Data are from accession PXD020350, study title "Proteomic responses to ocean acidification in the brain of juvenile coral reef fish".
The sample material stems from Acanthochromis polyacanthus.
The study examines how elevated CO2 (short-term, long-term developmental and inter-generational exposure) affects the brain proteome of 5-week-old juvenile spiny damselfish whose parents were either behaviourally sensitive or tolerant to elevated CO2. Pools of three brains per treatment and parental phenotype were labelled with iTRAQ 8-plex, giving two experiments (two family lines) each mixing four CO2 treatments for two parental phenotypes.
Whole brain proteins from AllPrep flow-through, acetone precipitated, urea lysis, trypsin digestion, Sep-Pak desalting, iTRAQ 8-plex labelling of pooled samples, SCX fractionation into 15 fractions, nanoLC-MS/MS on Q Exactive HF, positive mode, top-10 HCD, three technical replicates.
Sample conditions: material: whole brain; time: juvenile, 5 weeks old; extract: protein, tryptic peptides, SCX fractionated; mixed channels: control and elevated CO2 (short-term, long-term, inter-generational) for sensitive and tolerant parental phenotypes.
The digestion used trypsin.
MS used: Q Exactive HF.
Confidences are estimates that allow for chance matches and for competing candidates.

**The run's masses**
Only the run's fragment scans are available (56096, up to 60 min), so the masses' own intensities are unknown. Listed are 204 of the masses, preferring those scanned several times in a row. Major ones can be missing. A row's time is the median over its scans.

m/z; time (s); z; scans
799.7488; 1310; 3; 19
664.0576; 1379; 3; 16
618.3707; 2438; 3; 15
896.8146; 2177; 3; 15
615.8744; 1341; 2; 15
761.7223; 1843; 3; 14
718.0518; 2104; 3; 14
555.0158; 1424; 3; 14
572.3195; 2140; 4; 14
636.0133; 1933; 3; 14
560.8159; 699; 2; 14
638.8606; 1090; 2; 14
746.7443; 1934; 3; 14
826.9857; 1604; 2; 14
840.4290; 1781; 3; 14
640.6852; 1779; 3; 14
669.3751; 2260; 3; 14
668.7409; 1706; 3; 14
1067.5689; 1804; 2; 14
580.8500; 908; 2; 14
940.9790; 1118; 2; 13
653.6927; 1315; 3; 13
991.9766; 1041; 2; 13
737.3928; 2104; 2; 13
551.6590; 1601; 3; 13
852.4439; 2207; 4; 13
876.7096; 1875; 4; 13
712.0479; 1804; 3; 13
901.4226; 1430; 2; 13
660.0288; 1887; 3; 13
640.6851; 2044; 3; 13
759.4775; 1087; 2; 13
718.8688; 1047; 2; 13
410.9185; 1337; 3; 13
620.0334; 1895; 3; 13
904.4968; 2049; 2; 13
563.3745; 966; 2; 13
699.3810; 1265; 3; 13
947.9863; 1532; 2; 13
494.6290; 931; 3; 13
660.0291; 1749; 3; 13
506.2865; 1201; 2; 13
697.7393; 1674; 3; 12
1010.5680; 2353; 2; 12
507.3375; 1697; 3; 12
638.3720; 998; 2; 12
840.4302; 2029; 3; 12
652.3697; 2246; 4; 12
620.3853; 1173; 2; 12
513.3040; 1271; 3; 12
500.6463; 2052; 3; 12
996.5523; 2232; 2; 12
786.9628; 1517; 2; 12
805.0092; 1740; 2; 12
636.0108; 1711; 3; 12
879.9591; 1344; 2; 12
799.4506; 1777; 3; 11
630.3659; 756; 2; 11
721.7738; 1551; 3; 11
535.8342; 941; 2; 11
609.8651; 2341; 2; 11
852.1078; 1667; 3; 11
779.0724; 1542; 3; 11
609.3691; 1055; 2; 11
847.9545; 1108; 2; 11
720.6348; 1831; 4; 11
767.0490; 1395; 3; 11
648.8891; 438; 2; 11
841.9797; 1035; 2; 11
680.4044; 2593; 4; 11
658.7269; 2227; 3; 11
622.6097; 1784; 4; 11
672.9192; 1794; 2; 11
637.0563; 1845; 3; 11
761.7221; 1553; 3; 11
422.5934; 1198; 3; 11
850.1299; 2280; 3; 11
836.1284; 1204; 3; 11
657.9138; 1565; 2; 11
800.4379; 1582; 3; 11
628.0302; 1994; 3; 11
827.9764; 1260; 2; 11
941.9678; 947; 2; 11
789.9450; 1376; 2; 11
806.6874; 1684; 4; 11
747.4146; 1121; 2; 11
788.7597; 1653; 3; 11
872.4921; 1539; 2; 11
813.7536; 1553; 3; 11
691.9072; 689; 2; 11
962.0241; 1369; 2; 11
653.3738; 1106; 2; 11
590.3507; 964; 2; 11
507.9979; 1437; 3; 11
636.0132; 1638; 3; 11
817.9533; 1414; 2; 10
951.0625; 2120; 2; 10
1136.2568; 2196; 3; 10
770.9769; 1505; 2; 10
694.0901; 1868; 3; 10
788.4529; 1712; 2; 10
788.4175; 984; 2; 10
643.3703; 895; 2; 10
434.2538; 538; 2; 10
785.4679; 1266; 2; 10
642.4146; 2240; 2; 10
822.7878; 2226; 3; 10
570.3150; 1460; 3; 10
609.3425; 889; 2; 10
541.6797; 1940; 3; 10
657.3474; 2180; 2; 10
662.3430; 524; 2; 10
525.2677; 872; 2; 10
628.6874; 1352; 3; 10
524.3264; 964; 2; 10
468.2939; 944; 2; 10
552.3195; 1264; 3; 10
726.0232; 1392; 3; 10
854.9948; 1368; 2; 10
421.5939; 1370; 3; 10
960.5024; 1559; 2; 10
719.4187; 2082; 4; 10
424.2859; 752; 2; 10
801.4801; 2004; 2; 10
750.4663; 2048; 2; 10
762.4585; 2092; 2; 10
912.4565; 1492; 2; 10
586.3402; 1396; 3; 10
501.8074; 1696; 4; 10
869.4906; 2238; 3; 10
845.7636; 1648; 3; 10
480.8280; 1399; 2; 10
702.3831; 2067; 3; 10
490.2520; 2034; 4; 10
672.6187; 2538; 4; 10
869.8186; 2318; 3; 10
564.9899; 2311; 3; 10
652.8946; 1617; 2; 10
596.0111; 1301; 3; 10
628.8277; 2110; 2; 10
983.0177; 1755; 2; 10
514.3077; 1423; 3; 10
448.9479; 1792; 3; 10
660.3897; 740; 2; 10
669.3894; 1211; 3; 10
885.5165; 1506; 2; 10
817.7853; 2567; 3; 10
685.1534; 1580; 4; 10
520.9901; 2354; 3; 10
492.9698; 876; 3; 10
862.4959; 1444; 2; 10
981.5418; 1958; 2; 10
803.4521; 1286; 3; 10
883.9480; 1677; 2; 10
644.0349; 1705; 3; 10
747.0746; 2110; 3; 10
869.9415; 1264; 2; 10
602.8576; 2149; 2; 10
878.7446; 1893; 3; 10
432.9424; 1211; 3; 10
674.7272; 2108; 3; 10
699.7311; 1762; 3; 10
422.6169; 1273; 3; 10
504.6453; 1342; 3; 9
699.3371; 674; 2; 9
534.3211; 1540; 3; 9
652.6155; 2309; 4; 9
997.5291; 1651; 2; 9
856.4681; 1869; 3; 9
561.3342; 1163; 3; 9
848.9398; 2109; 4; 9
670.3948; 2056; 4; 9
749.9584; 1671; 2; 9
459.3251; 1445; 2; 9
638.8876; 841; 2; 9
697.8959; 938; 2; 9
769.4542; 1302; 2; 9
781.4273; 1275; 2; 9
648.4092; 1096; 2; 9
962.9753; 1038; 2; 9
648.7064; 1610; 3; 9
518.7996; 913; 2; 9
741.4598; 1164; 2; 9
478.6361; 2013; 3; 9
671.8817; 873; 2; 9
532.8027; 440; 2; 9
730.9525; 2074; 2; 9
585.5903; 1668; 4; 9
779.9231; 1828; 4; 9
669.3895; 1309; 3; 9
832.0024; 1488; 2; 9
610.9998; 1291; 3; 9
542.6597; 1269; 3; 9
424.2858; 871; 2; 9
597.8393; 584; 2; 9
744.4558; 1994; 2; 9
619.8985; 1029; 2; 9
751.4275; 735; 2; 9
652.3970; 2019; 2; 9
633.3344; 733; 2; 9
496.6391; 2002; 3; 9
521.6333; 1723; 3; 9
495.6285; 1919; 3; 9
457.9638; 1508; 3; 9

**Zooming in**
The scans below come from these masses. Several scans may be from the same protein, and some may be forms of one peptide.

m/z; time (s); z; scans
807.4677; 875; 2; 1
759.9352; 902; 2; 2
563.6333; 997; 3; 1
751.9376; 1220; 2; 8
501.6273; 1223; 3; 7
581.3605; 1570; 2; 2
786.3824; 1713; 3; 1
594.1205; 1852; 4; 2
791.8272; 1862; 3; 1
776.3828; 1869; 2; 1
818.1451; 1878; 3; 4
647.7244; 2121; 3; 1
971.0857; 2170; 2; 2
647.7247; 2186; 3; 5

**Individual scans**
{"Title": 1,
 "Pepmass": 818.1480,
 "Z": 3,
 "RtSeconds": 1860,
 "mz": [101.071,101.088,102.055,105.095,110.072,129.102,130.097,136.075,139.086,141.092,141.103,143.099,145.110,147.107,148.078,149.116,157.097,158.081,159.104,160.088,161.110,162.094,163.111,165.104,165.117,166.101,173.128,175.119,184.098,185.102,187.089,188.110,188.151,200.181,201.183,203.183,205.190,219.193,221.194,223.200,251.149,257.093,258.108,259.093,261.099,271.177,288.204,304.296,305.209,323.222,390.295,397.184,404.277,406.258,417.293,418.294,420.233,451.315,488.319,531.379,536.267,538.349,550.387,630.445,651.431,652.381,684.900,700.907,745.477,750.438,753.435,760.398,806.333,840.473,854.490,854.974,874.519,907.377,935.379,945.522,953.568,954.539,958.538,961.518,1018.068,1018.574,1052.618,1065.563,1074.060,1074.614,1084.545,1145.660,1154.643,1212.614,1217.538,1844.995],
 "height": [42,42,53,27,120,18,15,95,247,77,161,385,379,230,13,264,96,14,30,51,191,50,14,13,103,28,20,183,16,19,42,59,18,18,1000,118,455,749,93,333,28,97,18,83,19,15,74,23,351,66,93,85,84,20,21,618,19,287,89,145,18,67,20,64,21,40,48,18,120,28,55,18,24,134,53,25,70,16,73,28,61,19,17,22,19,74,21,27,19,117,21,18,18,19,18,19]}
Matches:
#1 [iTRAQ8plex]-IIVDELRQEVISTNSK[iTRAQ8plex] (confidence 99%)
Source protein: Small ribosomal subunit protein RACK1 (A0A3Q1ETR9)
Peak annotations:
451.315  y1 +K[iTRAQ8plex]
538.349  y2 +S
652.381  y3 +N
753.435  y4 +T
840.473  y5 +S
953.568  y6 +I
1052.618  y7 +V
854.490  y12++
961.518  y14++ +VD
1018.068  y15++ +I
418.294  b1 +[iTRAQ8plex]-I
531.379  b2 +I
630.445  b3 +V
745.477  b4 +D
874.519  b5 +E
700.907  b9++
750.438  b10++ +V
390.295  a1
101.071  Q immonium
102.055  E immonium
305.209  cleaved tag

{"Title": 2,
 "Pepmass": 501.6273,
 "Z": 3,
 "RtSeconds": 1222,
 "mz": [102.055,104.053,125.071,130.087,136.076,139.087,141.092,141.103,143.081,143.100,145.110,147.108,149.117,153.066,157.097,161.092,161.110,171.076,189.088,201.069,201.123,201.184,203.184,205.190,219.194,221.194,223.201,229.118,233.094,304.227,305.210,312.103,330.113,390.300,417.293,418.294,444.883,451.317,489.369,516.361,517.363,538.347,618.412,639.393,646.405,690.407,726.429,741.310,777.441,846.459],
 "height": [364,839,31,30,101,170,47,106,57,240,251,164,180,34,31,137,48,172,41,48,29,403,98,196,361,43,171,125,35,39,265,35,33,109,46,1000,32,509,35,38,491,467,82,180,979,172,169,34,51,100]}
Matches:
#1 [iTRAQ8plex]-IVEMSTSK[iTRAQ8plex] (confidence 99%)
Source protein: Eukaryotic translation initiation factor 5A (A0A3Q1G010)
Peak annotations:
451.317  y1 +K[iTRAQ8plex]
538.347  y2 +S
639.393  y3 +T
726.429  y4 +S
418.294  b1 +[iTRAQ8plex]-I
517.363  b2 +V
646.405  b3 +E
777.441  b4 +M
846.459  b5-H2O
390.300  a1
489.369  a2
618.412  a3
201.123  internal-VE-CO
229.118  internal-VE
102.055  E immonium
104.053  M immonium
305.210  cleaved tag

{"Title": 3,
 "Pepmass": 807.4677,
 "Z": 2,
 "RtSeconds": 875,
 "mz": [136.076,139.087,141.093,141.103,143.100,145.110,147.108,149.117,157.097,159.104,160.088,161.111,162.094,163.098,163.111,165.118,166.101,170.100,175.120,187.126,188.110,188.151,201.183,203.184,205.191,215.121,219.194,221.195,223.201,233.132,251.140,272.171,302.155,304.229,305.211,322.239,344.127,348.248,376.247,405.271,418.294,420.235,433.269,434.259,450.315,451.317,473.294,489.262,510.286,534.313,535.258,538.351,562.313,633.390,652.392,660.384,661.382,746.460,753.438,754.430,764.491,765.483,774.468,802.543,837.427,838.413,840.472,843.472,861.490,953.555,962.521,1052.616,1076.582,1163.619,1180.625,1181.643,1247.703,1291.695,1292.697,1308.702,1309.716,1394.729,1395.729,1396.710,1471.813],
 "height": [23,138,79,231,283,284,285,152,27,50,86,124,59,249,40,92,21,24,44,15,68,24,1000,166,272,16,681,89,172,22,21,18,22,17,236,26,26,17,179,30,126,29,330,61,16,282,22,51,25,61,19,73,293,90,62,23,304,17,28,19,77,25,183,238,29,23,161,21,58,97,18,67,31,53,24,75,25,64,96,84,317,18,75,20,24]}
Relative to scan 1, the neutral mass is about 838.50 Da lighter. Shared peaks include scan 1's y1, y2, y3, y4, y5, y6 and y7.
Matches:
#1 [iTRAQ8plex]-QEVISTNSK[iTRAQ8plex] (confidence 99%)
Source protein: Small ribosomal subunit protein RACK1 (A0A3Q1ETR9)
Peak annotations:
451.317  y1 +K[iTRAQ8plex]
538.351  y2 +S
652.392  y3 +N
753.438  y4 +T
840.472  y5 +S
953.555  y6 +I
1052.616  y7 +V
433.269  b1 +[iTRAQ8plex]-Q
562.313  b2 +E
661.382  b3 +V
774.468  b4 +I
861.490  b5 +S
1076.582  b7 +TN
1163.619  b8 +S
405.271  a1
534.313  a2
633.390  a3
305.211  cleaved tag

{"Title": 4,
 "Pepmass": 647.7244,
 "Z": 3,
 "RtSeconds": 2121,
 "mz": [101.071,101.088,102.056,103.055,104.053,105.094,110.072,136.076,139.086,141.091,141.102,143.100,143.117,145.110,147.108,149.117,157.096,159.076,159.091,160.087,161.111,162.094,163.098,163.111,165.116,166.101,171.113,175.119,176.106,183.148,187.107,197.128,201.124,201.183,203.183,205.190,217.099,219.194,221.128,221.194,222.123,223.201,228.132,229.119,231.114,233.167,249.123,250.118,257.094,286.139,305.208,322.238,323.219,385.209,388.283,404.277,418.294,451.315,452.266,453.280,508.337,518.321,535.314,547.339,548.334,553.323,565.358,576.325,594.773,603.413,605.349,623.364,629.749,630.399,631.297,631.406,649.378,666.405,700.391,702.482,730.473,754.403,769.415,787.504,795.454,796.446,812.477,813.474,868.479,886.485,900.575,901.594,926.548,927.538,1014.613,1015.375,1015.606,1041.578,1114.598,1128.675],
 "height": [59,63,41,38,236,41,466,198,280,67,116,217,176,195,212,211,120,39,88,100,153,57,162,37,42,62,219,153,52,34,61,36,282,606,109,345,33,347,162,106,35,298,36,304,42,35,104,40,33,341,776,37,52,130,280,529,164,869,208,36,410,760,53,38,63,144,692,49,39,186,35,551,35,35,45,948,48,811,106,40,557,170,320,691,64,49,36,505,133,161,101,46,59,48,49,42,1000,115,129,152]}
Matches:
#1 [iTRAQ8plex]-VNLVGIDIFTNK[iTRAQ8plex] (confidence 99%)
Source protein: Eukaryotic translation initiation factor 5A (A0A3Q1G010)
Peak annotations:
451.315  y1 +K[iTRAQ8plex]
565.358  y2 +N
666.405  y3 +T
813.474  y4 +F
926.548  y5 +I
1041.578  y6 +D
404.277  b1 +[iTRAQ8plex]-V
518.321  b2 +N
631.406  b3 +L
730.473  b4 +V
787.504  b5 +G
900.575  b6 +I
1015.606  b7 +D
1128.675  b8 +I
548.334  y2-NH3
649.378  y3-NH3
795.454  y4-H2O
796.446  y4-NH3
603.413  a3
702.482  a4
143.117  internal-GI-CO
157.096  internal-VG
171.113  internal-GI
201.124  internal-ID-CO
221.128  internal-FT-CO
228.132  internal-NL
229.119  internal-ID
231.114  internal-FT-H2O
249.123  internal-FT
286.139  internal-GID
385.209  internal-VGID
305.208  cleaved tag

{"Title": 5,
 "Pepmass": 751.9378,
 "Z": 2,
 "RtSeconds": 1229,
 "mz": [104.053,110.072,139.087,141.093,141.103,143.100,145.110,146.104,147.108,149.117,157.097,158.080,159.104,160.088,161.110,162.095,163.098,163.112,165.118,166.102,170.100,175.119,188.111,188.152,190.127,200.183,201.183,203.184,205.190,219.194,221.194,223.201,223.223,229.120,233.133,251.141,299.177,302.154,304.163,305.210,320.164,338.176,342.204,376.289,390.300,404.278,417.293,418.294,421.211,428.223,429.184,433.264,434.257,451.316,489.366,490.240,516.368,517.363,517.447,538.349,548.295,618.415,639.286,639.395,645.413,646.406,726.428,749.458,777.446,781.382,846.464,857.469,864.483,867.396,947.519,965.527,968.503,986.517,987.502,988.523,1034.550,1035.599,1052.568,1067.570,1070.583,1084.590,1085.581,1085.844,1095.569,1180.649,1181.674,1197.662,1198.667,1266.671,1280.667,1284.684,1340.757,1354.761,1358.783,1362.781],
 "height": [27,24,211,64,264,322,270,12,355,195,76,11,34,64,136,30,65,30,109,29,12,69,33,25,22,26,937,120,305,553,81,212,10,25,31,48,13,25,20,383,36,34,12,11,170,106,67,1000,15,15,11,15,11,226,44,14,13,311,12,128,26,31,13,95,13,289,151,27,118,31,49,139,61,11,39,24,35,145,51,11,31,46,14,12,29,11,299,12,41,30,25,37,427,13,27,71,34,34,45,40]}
The same neutral mass as scan 2, at another charge and at about the same time. Shared peaks include that scan's b1, b2, b3, b4, y1, y2, y3 and y4.
Matches:
#1 [iTRAQ8plex]-IVEMSTSK[iTRAQ8plex] (confidence 99%)
Source protein: Eukaryotic translation initiation factor 5A (A0A3Q1G010)
Peak annotations:
451.316  y1 +K[iTRAQ8plex]
538.349  y2 +S
639.395  y3 +T
726.428  y4 +S
857.469  y5 +M
986.517  y6 +E
1085.581  y7 +V
418.294  b1 +[iTRAQ8plex]-I
517.363  b2 +V
646.406  b3 +E
777.446  b4 +M
864.483  b5 +S
965.527  b6 +T
1052.568  b7 +S
968.503  y6-H2O
1067.570  y7-H2O
846.464  b5-H2O
947.519  b6-H2O
1034.550  b7-H2O
390.300  a1
489.366  a2
618.415  a3
104.053  M immonium
305.210  cleaved tag

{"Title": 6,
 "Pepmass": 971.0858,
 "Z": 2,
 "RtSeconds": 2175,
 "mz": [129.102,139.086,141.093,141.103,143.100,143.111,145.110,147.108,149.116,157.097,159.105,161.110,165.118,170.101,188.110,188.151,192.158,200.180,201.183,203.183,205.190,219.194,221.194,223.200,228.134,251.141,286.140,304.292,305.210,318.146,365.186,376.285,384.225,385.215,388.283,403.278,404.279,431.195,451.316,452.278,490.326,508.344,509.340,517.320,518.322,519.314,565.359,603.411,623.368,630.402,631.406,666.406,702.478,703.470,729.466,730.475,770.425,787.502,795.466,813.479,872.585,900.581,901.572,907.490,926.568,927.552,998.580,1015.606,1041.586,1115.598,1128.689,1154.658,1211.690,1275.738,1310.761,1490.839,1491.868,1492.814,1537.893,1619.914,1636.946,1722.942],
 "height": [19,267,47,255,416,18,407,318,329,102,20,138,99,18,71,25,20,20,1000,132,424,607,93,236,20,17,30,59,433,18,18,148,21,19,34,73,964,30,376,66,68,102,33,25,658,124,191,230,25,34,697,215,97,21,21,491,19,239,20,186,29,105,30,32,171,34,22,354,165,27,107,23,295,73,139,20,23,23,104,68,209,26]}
Same neutral mass as scan 4, in a different charge state. Shared peaks include scan 4's b7, b8, y1, y2, y3, y4, y5 and y6.
Matches:
#1 [iTRAQ8plex]-VNLVGIDIFTNK[iTRAQ8plex] (confidence 99%)
Source protein: Eukaryotic translation initiation factor 5A (A0A3Q1G010)
Peak annotations:
451.316  y1 +K[iTRAQ8plex]
565.359  y2 +N
666.406  y3 +T
813.479  y4 +F
926.568  y5 +I
1041.586  y6 +D
1154.658  y7 +I
1211.690  y8 +G
1310.761  y9 +V
1537.893  y11 +NL
404.279  b1 +[iTRAQ8plex]-V
518.322  b2 +N
631.406  b3 +L
730.475  b4 +V
787.502  b5 +G
900.581  b6 +I
1015.606  b7 +D
1128.689  b8 +I
1490.839  b11 +FTN
795.466  y4-H2O
998.580  b7-NH3
376.285  a1
490.326  a2
603.411  a3
702.478  a4
872.585  a6
129.102  internal-VG-CO
157.097  internal-VG
228.134  internal-NL
286.140  internal-GID
384.225  internal-NLVG
305.210  cleaved tag

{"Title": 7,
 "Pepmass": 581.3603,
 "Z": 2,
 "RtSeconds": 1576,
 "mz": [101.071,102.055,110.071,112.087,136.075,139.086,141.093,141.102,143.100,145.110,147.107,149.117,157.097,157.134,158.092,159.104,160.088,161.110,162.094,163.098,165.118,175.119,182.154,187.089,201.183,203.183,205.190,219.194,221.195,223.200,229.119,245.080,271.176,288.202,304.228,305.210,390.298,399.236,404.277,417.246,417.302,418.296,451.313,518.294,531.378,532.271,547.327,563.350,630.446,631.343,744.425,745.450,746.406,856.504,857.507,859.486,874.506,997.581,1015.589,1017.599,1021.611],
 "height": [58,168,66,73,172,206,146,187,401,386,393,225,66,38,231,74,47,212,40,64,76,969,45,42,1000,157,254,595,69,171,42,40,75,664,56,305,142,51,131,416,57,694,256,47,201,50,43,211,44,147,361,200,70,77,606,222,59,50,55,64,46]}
Against scan 1, this peptide measures about 1290.72 Da lighter. Shared peaks include that scan's b1, b2, b3 and b5.
Matches:
#1 [iTRAQ8plex]-IIVDELR (confidence 80%)
#2 [iTRAQ8plex]-ILVDELR (confidence 15%)
Source protein: Small ribosomal subunit protein RACK1 (A0A3Q1ETR9)
Peak annotations for the first candidate:
175.119  y1 +R
288.202  y2 +L
417.246  y3 +E
532.271  y4 +D
631.343  y5 +V
744.425  y6 +I
418.296  b1 +[iTRAQ8plex]-I
531.378  b2 +I
630.446  b3 +V
874.506  b5 +DE
158.092  y1-NH3
271.176  y2-NH3
399.236  y3-H2O
856.504  b5-H2O
390.298  a1
102.055  E immonium
112.087  R-NH3 immonium
305.210  cleaved tag

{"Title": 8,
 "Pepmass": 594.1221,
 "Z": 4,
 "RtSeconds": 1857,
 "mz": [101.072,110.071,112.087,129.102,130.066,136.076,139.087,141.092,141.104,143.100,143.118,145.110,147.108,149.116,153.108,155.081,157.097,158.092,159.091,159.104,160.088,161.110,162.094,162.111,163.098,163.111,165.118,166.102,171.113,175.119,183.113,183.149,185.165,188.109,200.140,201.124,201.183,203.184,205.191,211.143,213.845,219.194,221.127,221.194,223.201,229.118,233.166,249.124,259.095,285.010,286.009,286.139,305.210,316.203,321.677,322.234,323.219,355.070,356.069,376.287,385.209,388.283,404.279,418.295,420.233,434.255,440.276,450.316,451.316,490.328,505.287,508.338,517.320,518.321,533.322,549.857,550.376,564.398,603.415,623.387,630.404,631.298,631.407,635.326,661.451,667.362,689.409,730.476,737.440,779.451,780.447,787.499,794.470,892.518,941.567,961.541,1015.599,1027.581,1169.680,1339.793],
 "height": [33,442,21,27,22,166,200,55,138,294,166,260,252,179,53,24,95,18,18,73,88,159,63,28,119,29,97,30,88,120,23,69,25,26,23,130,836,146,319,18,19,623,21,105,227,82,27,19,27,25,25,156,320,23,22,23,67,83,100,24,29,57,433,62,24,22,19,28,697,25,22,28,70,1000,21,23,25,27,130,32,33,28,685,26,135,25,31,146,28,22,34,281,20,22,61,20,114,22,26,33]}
Relative to scan 6, this peptide measures about 432.30 Da heavier. Shared peaks include that scan's b1, b2, b3, b4, b5, b7 and y1.
Matches:
#1 [iTRAQ8plex]-VNLVGIDIFTNK[iTRAQ8plex]K[iTRAQ8plex] (confidence 99%)
Source protein: Eukaryotic translation initiation factor 5A (A0A3Q1G010)
Peak annotations:
451.316  y1 +K[iTRAQ8plex]
549.857  y4++ +TNK[iTRAQ8plex]
623.387  y5++ +F
737.440  y7++ +DI
404.279  b1 +[iTRAQ8plex]-V
518.321  b2 +N
631.407  b3 +L
730.476  b4 +V
787.499  b5 +G
1015.599  b7 +ID
376.287  a1
490.328  a2
603.415  a3
286.139  internal-GID
385.209  internal-VGID
305.210  cleaved tag

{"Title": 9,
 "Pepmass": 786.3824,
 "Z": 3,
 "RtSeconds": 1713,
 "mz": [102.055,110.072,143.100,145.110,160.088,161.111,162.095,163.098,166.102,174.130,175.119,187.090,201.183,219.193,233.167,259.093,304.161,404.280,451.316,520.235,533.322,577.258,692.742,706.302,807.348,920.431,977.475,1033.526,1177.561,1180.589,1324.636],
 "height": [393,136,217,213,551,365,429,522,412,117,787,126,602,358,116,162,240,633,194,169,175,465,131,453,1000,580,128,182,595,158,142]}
Matches:
#1 [iTRAQ8plex]-VEGTDGNEAFLLTEGSEER (confidence 99%)
Source protein: Mitofusin 2 (A0A3Q1HSD9)
Peak annotations:
175.119  y1 +R
304.161  y2 +E
520.235  y4 +SE
577.258  y5 +G
706.302  y6 +E
807.348  y7 +T
920.431  y8 +L
1033.526  y9 +L
1180.589  y10 +F
404.280  b1 +[iTRAQ8plex]-V
533.322  b2 +E
977.475  b7
1177.561  b9 +EA
1324.636  b10 +F
259.093  internal-EE
102.055  E immonium

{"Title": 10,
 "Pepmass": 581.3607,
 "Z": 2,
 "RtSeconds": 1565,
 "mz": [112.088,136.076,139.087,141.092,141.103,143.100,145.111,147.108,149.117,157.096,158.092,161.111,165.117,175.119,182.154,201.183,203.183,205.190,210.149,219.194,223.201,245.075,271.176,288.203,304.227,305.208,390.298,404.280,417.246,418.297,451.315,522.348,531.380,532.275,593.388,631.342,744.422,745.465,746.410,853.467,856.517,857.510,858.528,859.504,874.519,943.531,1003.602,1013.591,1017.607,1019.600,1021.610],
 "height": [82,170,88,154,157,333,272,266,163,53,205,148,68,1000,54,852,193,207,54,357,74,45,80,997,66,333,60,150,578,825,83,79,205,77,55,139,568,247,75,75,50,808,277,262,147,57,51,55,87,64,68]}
Against scan 1, the neutral mass is about 1290.72 Da lighter. Shared peaks include that scan's b1, b2 and b5.
Matches:
#1 [iTRAQ8plex]-IIVDELR (confidence 80%)
#2 [iTRAQ8plex]-ILVDELR (confidence 15%)
Source protein: Small ribosomal subunit protein RACK1 (A0A3Q1ETR9)
Peak annotations for the first candidate:
175.119  y1 +R
288.203  y2 +L
417.246  y3 +E
532.275  y4 +D
631.342  y5 +V
744.422  y6 +I
418.297  b1 +[iTRAQ8plex]-I
531.380  b2 +I
874.519  b5 +VDE
158.092  y1-NH3
271.176  y2-NH3
390.298  a1
245.075  internal-DE
112.088  R-NH3 immonium

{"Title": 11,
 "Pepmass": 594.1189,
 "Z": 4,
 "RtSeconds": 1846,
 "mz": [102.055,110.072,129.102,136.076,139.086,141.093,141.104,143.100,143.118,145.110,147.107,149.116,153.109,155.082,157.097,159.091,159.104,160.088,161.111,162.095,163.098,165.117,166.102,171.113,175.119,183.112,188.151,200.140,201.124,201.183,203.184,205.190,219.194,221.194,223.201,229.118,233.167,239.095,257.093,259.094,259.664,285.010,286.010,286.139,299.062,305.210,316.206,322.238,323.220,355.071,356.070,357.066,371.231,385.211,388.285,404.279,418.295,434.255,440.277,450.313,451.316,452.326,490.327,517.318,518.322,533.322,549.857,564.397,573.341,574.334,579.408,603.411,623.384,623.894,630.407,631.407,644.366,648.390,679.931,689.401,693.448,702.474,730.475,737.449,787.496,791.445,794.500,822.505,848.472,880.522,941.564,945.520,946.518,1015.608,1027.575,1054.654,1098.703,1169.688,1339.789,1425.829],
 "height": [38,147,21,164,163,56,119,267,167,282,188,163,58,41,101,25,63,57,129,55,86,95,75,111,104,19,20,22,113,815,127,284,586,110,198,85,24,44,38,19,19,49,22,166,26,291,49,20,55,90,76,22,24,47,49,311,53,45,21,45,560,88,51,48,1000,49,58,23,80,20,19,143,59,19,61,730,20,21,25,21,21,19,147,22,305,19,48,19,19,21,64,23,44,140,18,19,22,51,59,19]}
The same precursor as scan 8 and at about the same time. Shared peaks include scan 8's b3, b4, b5, b7, y1, y4++, y5++ and y7++.
Matches:
#1 [iTRAQ8plex]-VNLVGIDIFTNK[iTRAQ8plex]K[iTRAQ8plex] (confidence 99%)
Source protein: Eukaryotic translation initiation factor 5A (A0A3Q1G010)
Peak annotations:
451.316  y1 +K[iTRAQ8plex]
1098.703  y4 +TNK[iTRAQ8plex]
549.857  y4++
623.384  y5++ +F
679.931  y6++ +I
737.449  y7++ +D
822.505  y9++ +GI
404.279  b1 +[iTRAQ8plex]-V
518.322  b2 +N
631.407  b3 +L
730.475  b4 +V
787.496  b5 +G
1015.608  b7 +ID
490.327  a2
603.411  a3
286.139  internal-GID
305.210  cleaved tag

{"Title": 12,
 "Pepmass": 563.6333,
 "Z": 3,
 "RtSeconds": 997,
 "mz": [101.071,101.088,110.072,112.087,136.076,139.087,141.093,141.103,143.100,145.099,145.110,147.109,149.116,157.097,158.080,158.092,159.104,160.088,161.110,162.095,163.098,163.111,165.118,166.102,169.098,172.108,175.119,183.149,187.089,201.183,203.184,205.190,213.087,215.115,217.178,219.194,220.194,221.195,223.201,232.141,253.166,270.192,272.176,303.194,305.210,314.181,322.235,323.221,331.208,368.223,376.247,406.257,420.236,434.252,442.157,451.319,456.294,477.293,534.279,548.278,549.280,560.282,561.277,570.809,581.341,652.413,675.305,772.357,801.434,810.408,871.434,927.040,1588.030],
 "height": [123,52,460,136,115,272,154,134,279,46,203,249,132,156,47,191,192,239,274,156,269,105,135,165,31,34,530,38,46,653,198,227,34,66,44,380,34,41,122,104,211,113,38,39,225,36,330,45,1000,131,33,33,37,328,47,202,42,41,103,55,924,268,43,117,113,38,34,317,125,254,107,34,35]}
Matches:
#1 [iTRAQ8plex]-EDLRVPDNDVGR (confidence 99%)
Source protein: Eukaryotic translation initiation factor 5A (A0A3Q1G010)
Peak annotations:
175.119  y1 +R
232.141  y2 +G
331.208  y3 +V
560.282  y5 +ND
675.305  y6 +D
772.357  y7 +P
871.434  y8 +V
570.809  y10++ +LR
434.252  b1 +[iTRAQ8plex]-E
549.280  b2 +D
158.092  y1-NH3
215.115  y2-NH3
314.181  y3-NH3
801.434  b4-NH3
406.257  a1
442.157  internal-PDND
112.087  R-NH3 immonium

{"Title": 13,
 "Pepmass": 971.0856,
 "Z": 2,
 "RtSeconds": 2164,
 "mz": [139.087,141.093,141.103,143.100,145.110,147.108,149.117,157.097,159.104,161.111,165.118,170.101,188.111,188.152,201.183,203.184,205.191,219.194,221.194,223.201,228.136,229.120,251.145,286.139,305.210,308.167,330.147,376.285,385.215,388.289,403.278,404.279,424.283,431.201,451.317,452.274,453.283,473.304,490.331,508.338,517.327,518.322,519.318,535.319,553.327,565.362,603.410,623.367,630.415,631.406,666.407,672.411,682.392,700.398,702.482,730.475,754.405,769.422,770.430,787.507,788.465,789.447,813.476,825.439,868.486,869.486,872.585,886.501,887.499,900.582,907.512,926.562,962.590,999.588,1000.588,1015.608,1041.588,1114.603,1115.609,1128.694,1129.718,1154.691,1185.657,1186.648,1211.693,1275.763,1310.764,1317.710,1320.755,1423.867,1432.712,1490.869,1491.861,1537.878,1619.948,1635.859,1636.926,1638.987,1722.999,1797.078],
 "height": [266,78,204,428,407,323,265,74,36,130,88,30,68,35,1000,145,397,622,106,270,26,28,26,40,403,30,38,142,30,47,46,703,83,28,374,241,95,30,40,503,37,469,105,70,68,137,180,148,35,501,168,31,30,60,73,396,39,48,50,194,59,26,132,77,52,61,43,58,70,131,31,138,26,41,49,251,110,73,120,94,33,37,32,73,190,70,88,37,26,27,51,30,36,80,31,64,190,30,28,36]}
Same precursor as scan 6 and at about the same time. Recurring here: that scan's y2, y3, y4, y5, y6, y8, y9 and y11.
Matches:
#1 [iTRAQ8plex]-VNLVGIDIFTNK[iTRAQ8plex] (confidence 99%)
Source protein: Eukaryotic translation initiation factor 5A (A0A3Q1G010)
Peak annotations:
451.317  y1 +K[iTRAQ8plex]
565.362  y2 +N
666.407  y3 +T
813.476  y4 +F
926.562  y5 +I
1041.588  y6 +D
1211.693  y8 +GI
1310.764  y9 +V
1537.878  y11 +NL
404.279  b1 +[iTRAQ8plex]-V
518.322  b2 +N
631.406  b3 +L
730.475  b4 +V
787.507  b5 +G
900.582  b6 +I
1015.608  b7 +D
1128.694  b8 +I
1275.763  b9 +F
1490.869  b11 +TN
376.285  a1
490.331  a2
603.410  a3
702.482  a4
872.585  a6
286.139  internal-GID
305.210  cleaved tag
1491.861  b11 13C

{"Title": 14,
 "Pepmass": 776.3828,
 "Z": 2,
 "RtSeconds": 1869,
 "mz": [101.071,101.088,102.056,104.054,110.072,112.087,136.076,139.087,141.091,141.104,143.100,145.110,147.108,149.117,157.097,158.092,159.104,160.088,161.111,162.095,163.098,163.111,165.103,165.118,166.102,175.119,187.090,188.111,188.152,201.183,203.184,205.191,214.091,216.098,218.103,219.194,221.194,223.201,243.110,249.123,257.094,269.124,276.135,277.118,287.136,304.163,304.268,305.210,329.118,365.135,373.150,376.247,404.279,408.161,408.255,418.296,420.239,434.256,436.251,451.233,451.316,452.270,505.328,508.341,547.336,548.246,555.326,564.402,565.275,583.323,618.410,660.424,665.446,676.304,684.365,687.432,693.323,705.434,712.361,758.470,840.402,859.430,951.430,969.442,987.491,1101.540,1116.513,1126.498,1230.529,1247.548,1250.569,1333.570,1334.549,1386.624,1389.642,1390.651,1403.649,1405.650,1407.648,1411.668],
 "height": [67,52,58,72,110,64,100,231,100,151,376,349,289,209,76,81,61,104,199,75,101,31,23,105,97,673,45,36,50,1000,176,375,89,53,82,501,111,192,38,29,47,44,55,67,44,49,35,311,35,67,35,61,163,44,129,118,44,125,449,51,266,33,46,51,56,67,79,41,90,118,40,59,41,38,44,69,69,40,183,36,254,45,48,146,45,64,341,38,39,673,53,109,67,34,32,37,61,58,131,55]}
Matches:
#1 [iTRAQ8plex]-MFEFQNFER (confidence 99%)
Source protein: Mitofusin 2 (A0A3Q1HSD9)
Peak annotations:
175.119  y1 +R
304.163  y2 +E
451.233  y3 +F
565.275  y4 +N
693.323  y5 +Q
840.402  y6 +F
969.442  y7 +E
1116.513  y8 +F
436.251  b1 +[iTRAQ8plex]-M
583.323  b2 +F
712.361  b3 +E
859.430  b4 +F
987.491  b5 +Q
1101.540  b6 +N
158.092  y1-NH3
287.136  y2-NH3
548.246  y4-NH3
676.304  y5-NH3
951.430  y7-H2O
408.255  a1
555.326  a2
684.365  a3
101.071  Q immonium
102.056  E immonium
104.054  M immonium
112.087  R-NH3 immonium
305.210  cleaved tag

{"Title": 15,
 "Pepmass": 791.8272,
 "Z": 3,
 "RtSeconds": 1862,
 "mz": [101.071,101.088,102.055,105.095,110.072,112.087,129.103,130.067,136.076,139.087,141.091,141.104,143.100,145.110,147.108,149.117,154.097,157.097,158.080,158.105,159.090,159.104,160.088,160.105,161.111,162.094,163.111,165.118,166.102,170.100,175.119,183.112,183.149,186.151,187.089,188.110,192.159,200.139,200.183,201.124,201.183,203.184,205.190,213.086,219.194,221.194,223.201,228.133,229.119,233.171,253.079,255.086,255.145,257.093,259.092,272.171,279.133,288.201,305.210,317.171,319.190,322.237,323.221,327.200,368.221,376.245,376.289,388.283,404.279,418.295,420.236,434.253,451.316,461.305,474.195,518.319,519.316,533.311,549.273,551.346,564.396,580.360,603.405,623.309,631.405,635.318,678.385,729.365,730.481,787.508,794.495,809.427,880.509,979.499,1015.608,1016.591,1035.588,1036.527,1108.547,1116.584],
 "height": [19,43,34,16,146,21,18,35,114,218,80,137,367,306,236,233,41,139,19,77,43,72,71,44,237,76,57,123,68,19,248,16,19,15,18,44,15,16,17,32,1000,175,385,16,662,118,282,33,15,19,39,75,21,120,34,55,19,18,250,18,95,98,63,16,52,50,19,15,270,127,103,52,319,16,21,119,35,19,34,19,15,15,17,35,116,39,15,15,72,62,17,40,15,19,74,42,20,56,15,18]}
Same neutral mass as scan 8, at another charge and at about the same time. The peaks in common include scan 8's b1, b2, b3, b4, b5, b7 and y1.
Matches:
#1 [iTRAQ8plex]-VNLVGIDIFTNK[iTRAQ8plex]K[iTRAQ8plex] (confidence 90%)
Source protein: Eukaryotic translation initiation factor 5A (A0A3Q1G010)
Peak annotations:
451.316  y1 +K[iTRAQ8plex]
404.279  b1 +[iTRAQ8plex]-V
518.319  b2 +N
631.405  b3 +L
730.481  b4 +V
787.508  b5 +G
1015.608  b7 +ID
376.289  a1
603.405  a3
305.210  cleaved tag

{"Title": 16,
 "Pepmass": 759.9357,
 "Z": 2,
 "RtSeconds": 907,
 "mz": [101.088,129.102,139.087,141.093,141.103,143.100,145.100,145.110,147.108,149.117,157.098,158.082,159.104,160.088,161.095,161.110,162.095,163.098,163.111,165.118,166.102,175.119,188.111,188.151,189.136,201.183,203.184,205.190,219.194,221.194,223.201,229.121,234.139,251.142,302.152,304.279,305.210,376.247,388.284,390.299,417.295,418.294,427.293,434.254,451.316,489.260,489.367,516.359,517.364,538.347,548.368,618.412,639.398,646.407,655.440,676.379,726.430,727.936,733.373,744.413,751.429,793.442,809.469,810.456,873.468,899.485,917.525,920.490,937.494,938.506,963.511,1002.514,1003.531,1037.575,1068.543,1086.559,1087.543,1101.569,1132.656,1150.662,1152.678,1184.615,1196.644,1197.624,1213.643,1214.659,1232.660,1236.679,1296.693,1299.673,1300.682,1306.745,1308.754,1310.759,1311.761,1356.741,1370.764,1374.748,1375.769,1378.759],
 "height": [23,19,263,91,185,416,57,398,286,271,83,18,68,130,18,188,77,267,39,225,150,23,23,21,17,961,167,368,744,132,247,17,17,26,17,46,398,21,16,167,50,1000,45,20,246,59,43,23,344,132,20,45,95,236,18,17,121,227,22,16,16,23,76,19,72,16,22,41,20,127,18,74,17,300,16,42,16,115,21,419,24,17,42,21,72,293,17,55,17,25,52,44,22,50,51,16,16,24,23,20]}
Compared with scan 5, the neutral mass is about 16.00 Da heavier. The peaks in common include that scan's b1, b2, b3, y1, y2, y3 and y4. Shifted by that mass: scan 5's b4 to 793.442, b7 to 1068.543, y5 to 873.468, y6 to 1002.514, y7 to 1101.569.
Matches:
#1 [iTRAQ8plex]-IVEM[Oxidation]STSK[iTRAQ8plex] (confidence 99%)
Source protein: Eukaryotic translation initiation factor 5A (A0A3Q1G010)
Peak annotations:
451.316  y1 +K[iTRAQ8plex]
538.347  y2 +S
639.398  y3 +T
726.430  y4 +S
873.468  y5 +M[Oxidation]
1002.514  y6 +E
1101.569  y7 +V
418.294  b1 +[iTRAQ8plex]-I
517.364  b2 +V
646.407  b3 +E
793.442  b4 +M[Oxidation]
1068.543  b7 +STS
809.469  y5-CH4SO
938.506  y6-CH4SO
1037.575  y7-CH4SO
917.525  b6-CH4SO
963.511  b6-H2O
390.299  a1
489.367  a2
618.412  a3
727.936  precursor-CH4SO++
751.429  precursor-NH3++
305.210  cleaved tag

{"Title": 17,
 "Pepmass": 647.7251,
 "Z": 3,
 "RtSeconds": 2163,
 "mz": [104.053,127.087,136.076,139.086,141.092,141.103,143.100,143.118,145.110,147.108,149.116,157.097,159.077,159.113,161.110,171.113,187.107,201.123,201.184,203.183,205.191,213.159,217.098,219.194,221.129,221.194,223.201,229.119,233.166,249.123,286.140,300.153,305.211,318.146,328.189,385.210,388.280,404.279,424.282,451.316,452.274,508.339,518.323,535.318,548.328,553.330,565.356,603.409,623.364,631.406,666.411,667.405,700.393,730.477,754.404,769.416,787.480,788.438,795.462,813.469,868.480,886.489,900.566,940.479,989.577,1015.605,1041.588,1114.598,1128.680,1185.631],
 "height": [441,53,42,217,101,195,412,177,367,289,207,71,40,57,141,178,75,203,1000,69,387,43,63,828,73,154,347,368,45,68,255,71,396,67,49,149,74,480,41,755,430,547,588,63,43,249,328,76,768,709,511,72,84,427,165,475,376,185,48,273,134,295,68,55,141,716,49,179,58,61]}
Same precursor as scan 4. Shared peaks include scan 4's b6, b7, b8, y1, y2, y3, y4 and y6.
Matches:
#1 [iTRAQ8plex]-VNLVGIDIFTNK[iTRAQ8plex] (confidence 99%)
Source protein: Eukaryotic translation initiation factor 5A (A0A3Q1G010)
Peak annotations:
451.316  y1 +K[iTRAQ8plex]
565.356  y2 +N
666.411  y3 +T
813.469  y4 +F
1041.588  y6 +DI
404.279  b1 +[iTRAQ8plex]-V
518.323  b2 +N
631.406  b3 +L
730.477  b4 +V
900.566  b6 +GI
1015.605  b7 +D
1128.680  b8 +I
548.328  y2-NH3
795.462  y4-H2O
603.409  a3
286.140  internal-GID
305.211  cleaved tag

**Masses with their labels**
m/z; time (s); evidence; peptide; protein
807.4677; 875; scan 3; [iTRAQ8plex]-QEVISTNSK[iTRAQ8plex]; Small ribosomal subunit protein RACK1 (A0A3Q1ETR9)
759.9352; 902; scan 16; [iTRAQ8plex]-IVEM[Oxidation]STSK[iTRAQ8plex]; Eukaryotic translation initiation factor 5A (A0A3Q1G010)
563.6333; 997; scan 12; [iTRAQ8plex]-EDLRVPDNDVGR; Eukaryotic translation initiation factor 5A (A0A3Q1G010)
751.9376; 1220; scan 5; [iTRAQ8plex]-IVEMSTSK[iTRAQ8plex]; Eukaryotic translation initiation factor 5A (A0A3Q1G010)
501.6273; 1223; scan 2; [iTRAQ8plex]-IVEMSTSK[iTRAQ8plex]; Eukaryotic translation initiation factor 5A (A0A3Q1G010)
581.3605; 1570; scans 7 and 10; [iTRAQ8plex]-IIVDELR (I or L uncertain); Small ribosomal subunit protein RACK1 (A0A3Q1ETR9)
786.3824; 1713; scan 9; [iTRAQ8plex]-VEGTDGNEAFLLTEGSEER; Mitofusin 2 (A0A3Q1HSD9)
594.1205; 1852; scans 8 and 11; [iTRAQ8plex]-VNLVGIDIFTNK[iTRAQ8plex]K[iTRAQ8plex]; Eukaryotic translation initiation factor 5A (A0A3Q1G010)
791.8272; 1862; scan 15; [iTRAQ8plex]-VNLVGIDIFTNK[iTRAQ8plex]K[iTRAQ8plex]; Eukaryotic translation initiation factor 5A (A0A3Q1G010)
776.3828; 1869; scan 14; [iTRAQ8plex]-MFEFQNFER; Mitofusin 2 (A0A3Q1HSD9)
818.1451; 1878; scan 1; [iTRAQ8plex]-IIVDELRQEVISTNSK[iTRAQ8plex]; Small ribosomal subunit protein RACK1 (A0A3Q1ETR9)
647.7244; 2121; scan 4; [iTRAQ8plex]-VNLVGIDIFTNK[iTRAQ8plex]; Eukaryotic translation initiation factor 5A (A0A3Q1G010)
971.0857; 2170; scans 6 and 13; [iTRAQ8plex]-VNLVGIDIFTNK[iTRAQ8plex]; Eukaryotic translation initiation factor 5A (A0A3Q1G010)
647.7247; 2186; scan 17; [iTRAQ8plex]-VNLVGIDIFTNK[iTRAQ8plex]; Eukaryotic translation initiation factor 5A (A0A3Q1G010)

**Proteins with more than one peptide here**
- Scans 1, 3, 7 and 10: 3 peptides of Small ribosomal subunit protein RACK1 (A0A3Q1ETR9). These scans cover residues 265-280 of its 317 residues.
- Scans 2, 4, 5, 6, 8, 11, 12, 13, 15, 16 and 17: 4 peptides of Eukaryotic translation initiation factor 5A (A0A3Q1G010). These scans cover residues 41-48, 57-69 and 111-122 of its 156 residues.
- Scans 9 and 14: 2 peptides of Mitofusin 2 (A0A3Q1HSD9). These scans cover residues 138-156 and 337-345 of its 707 residues.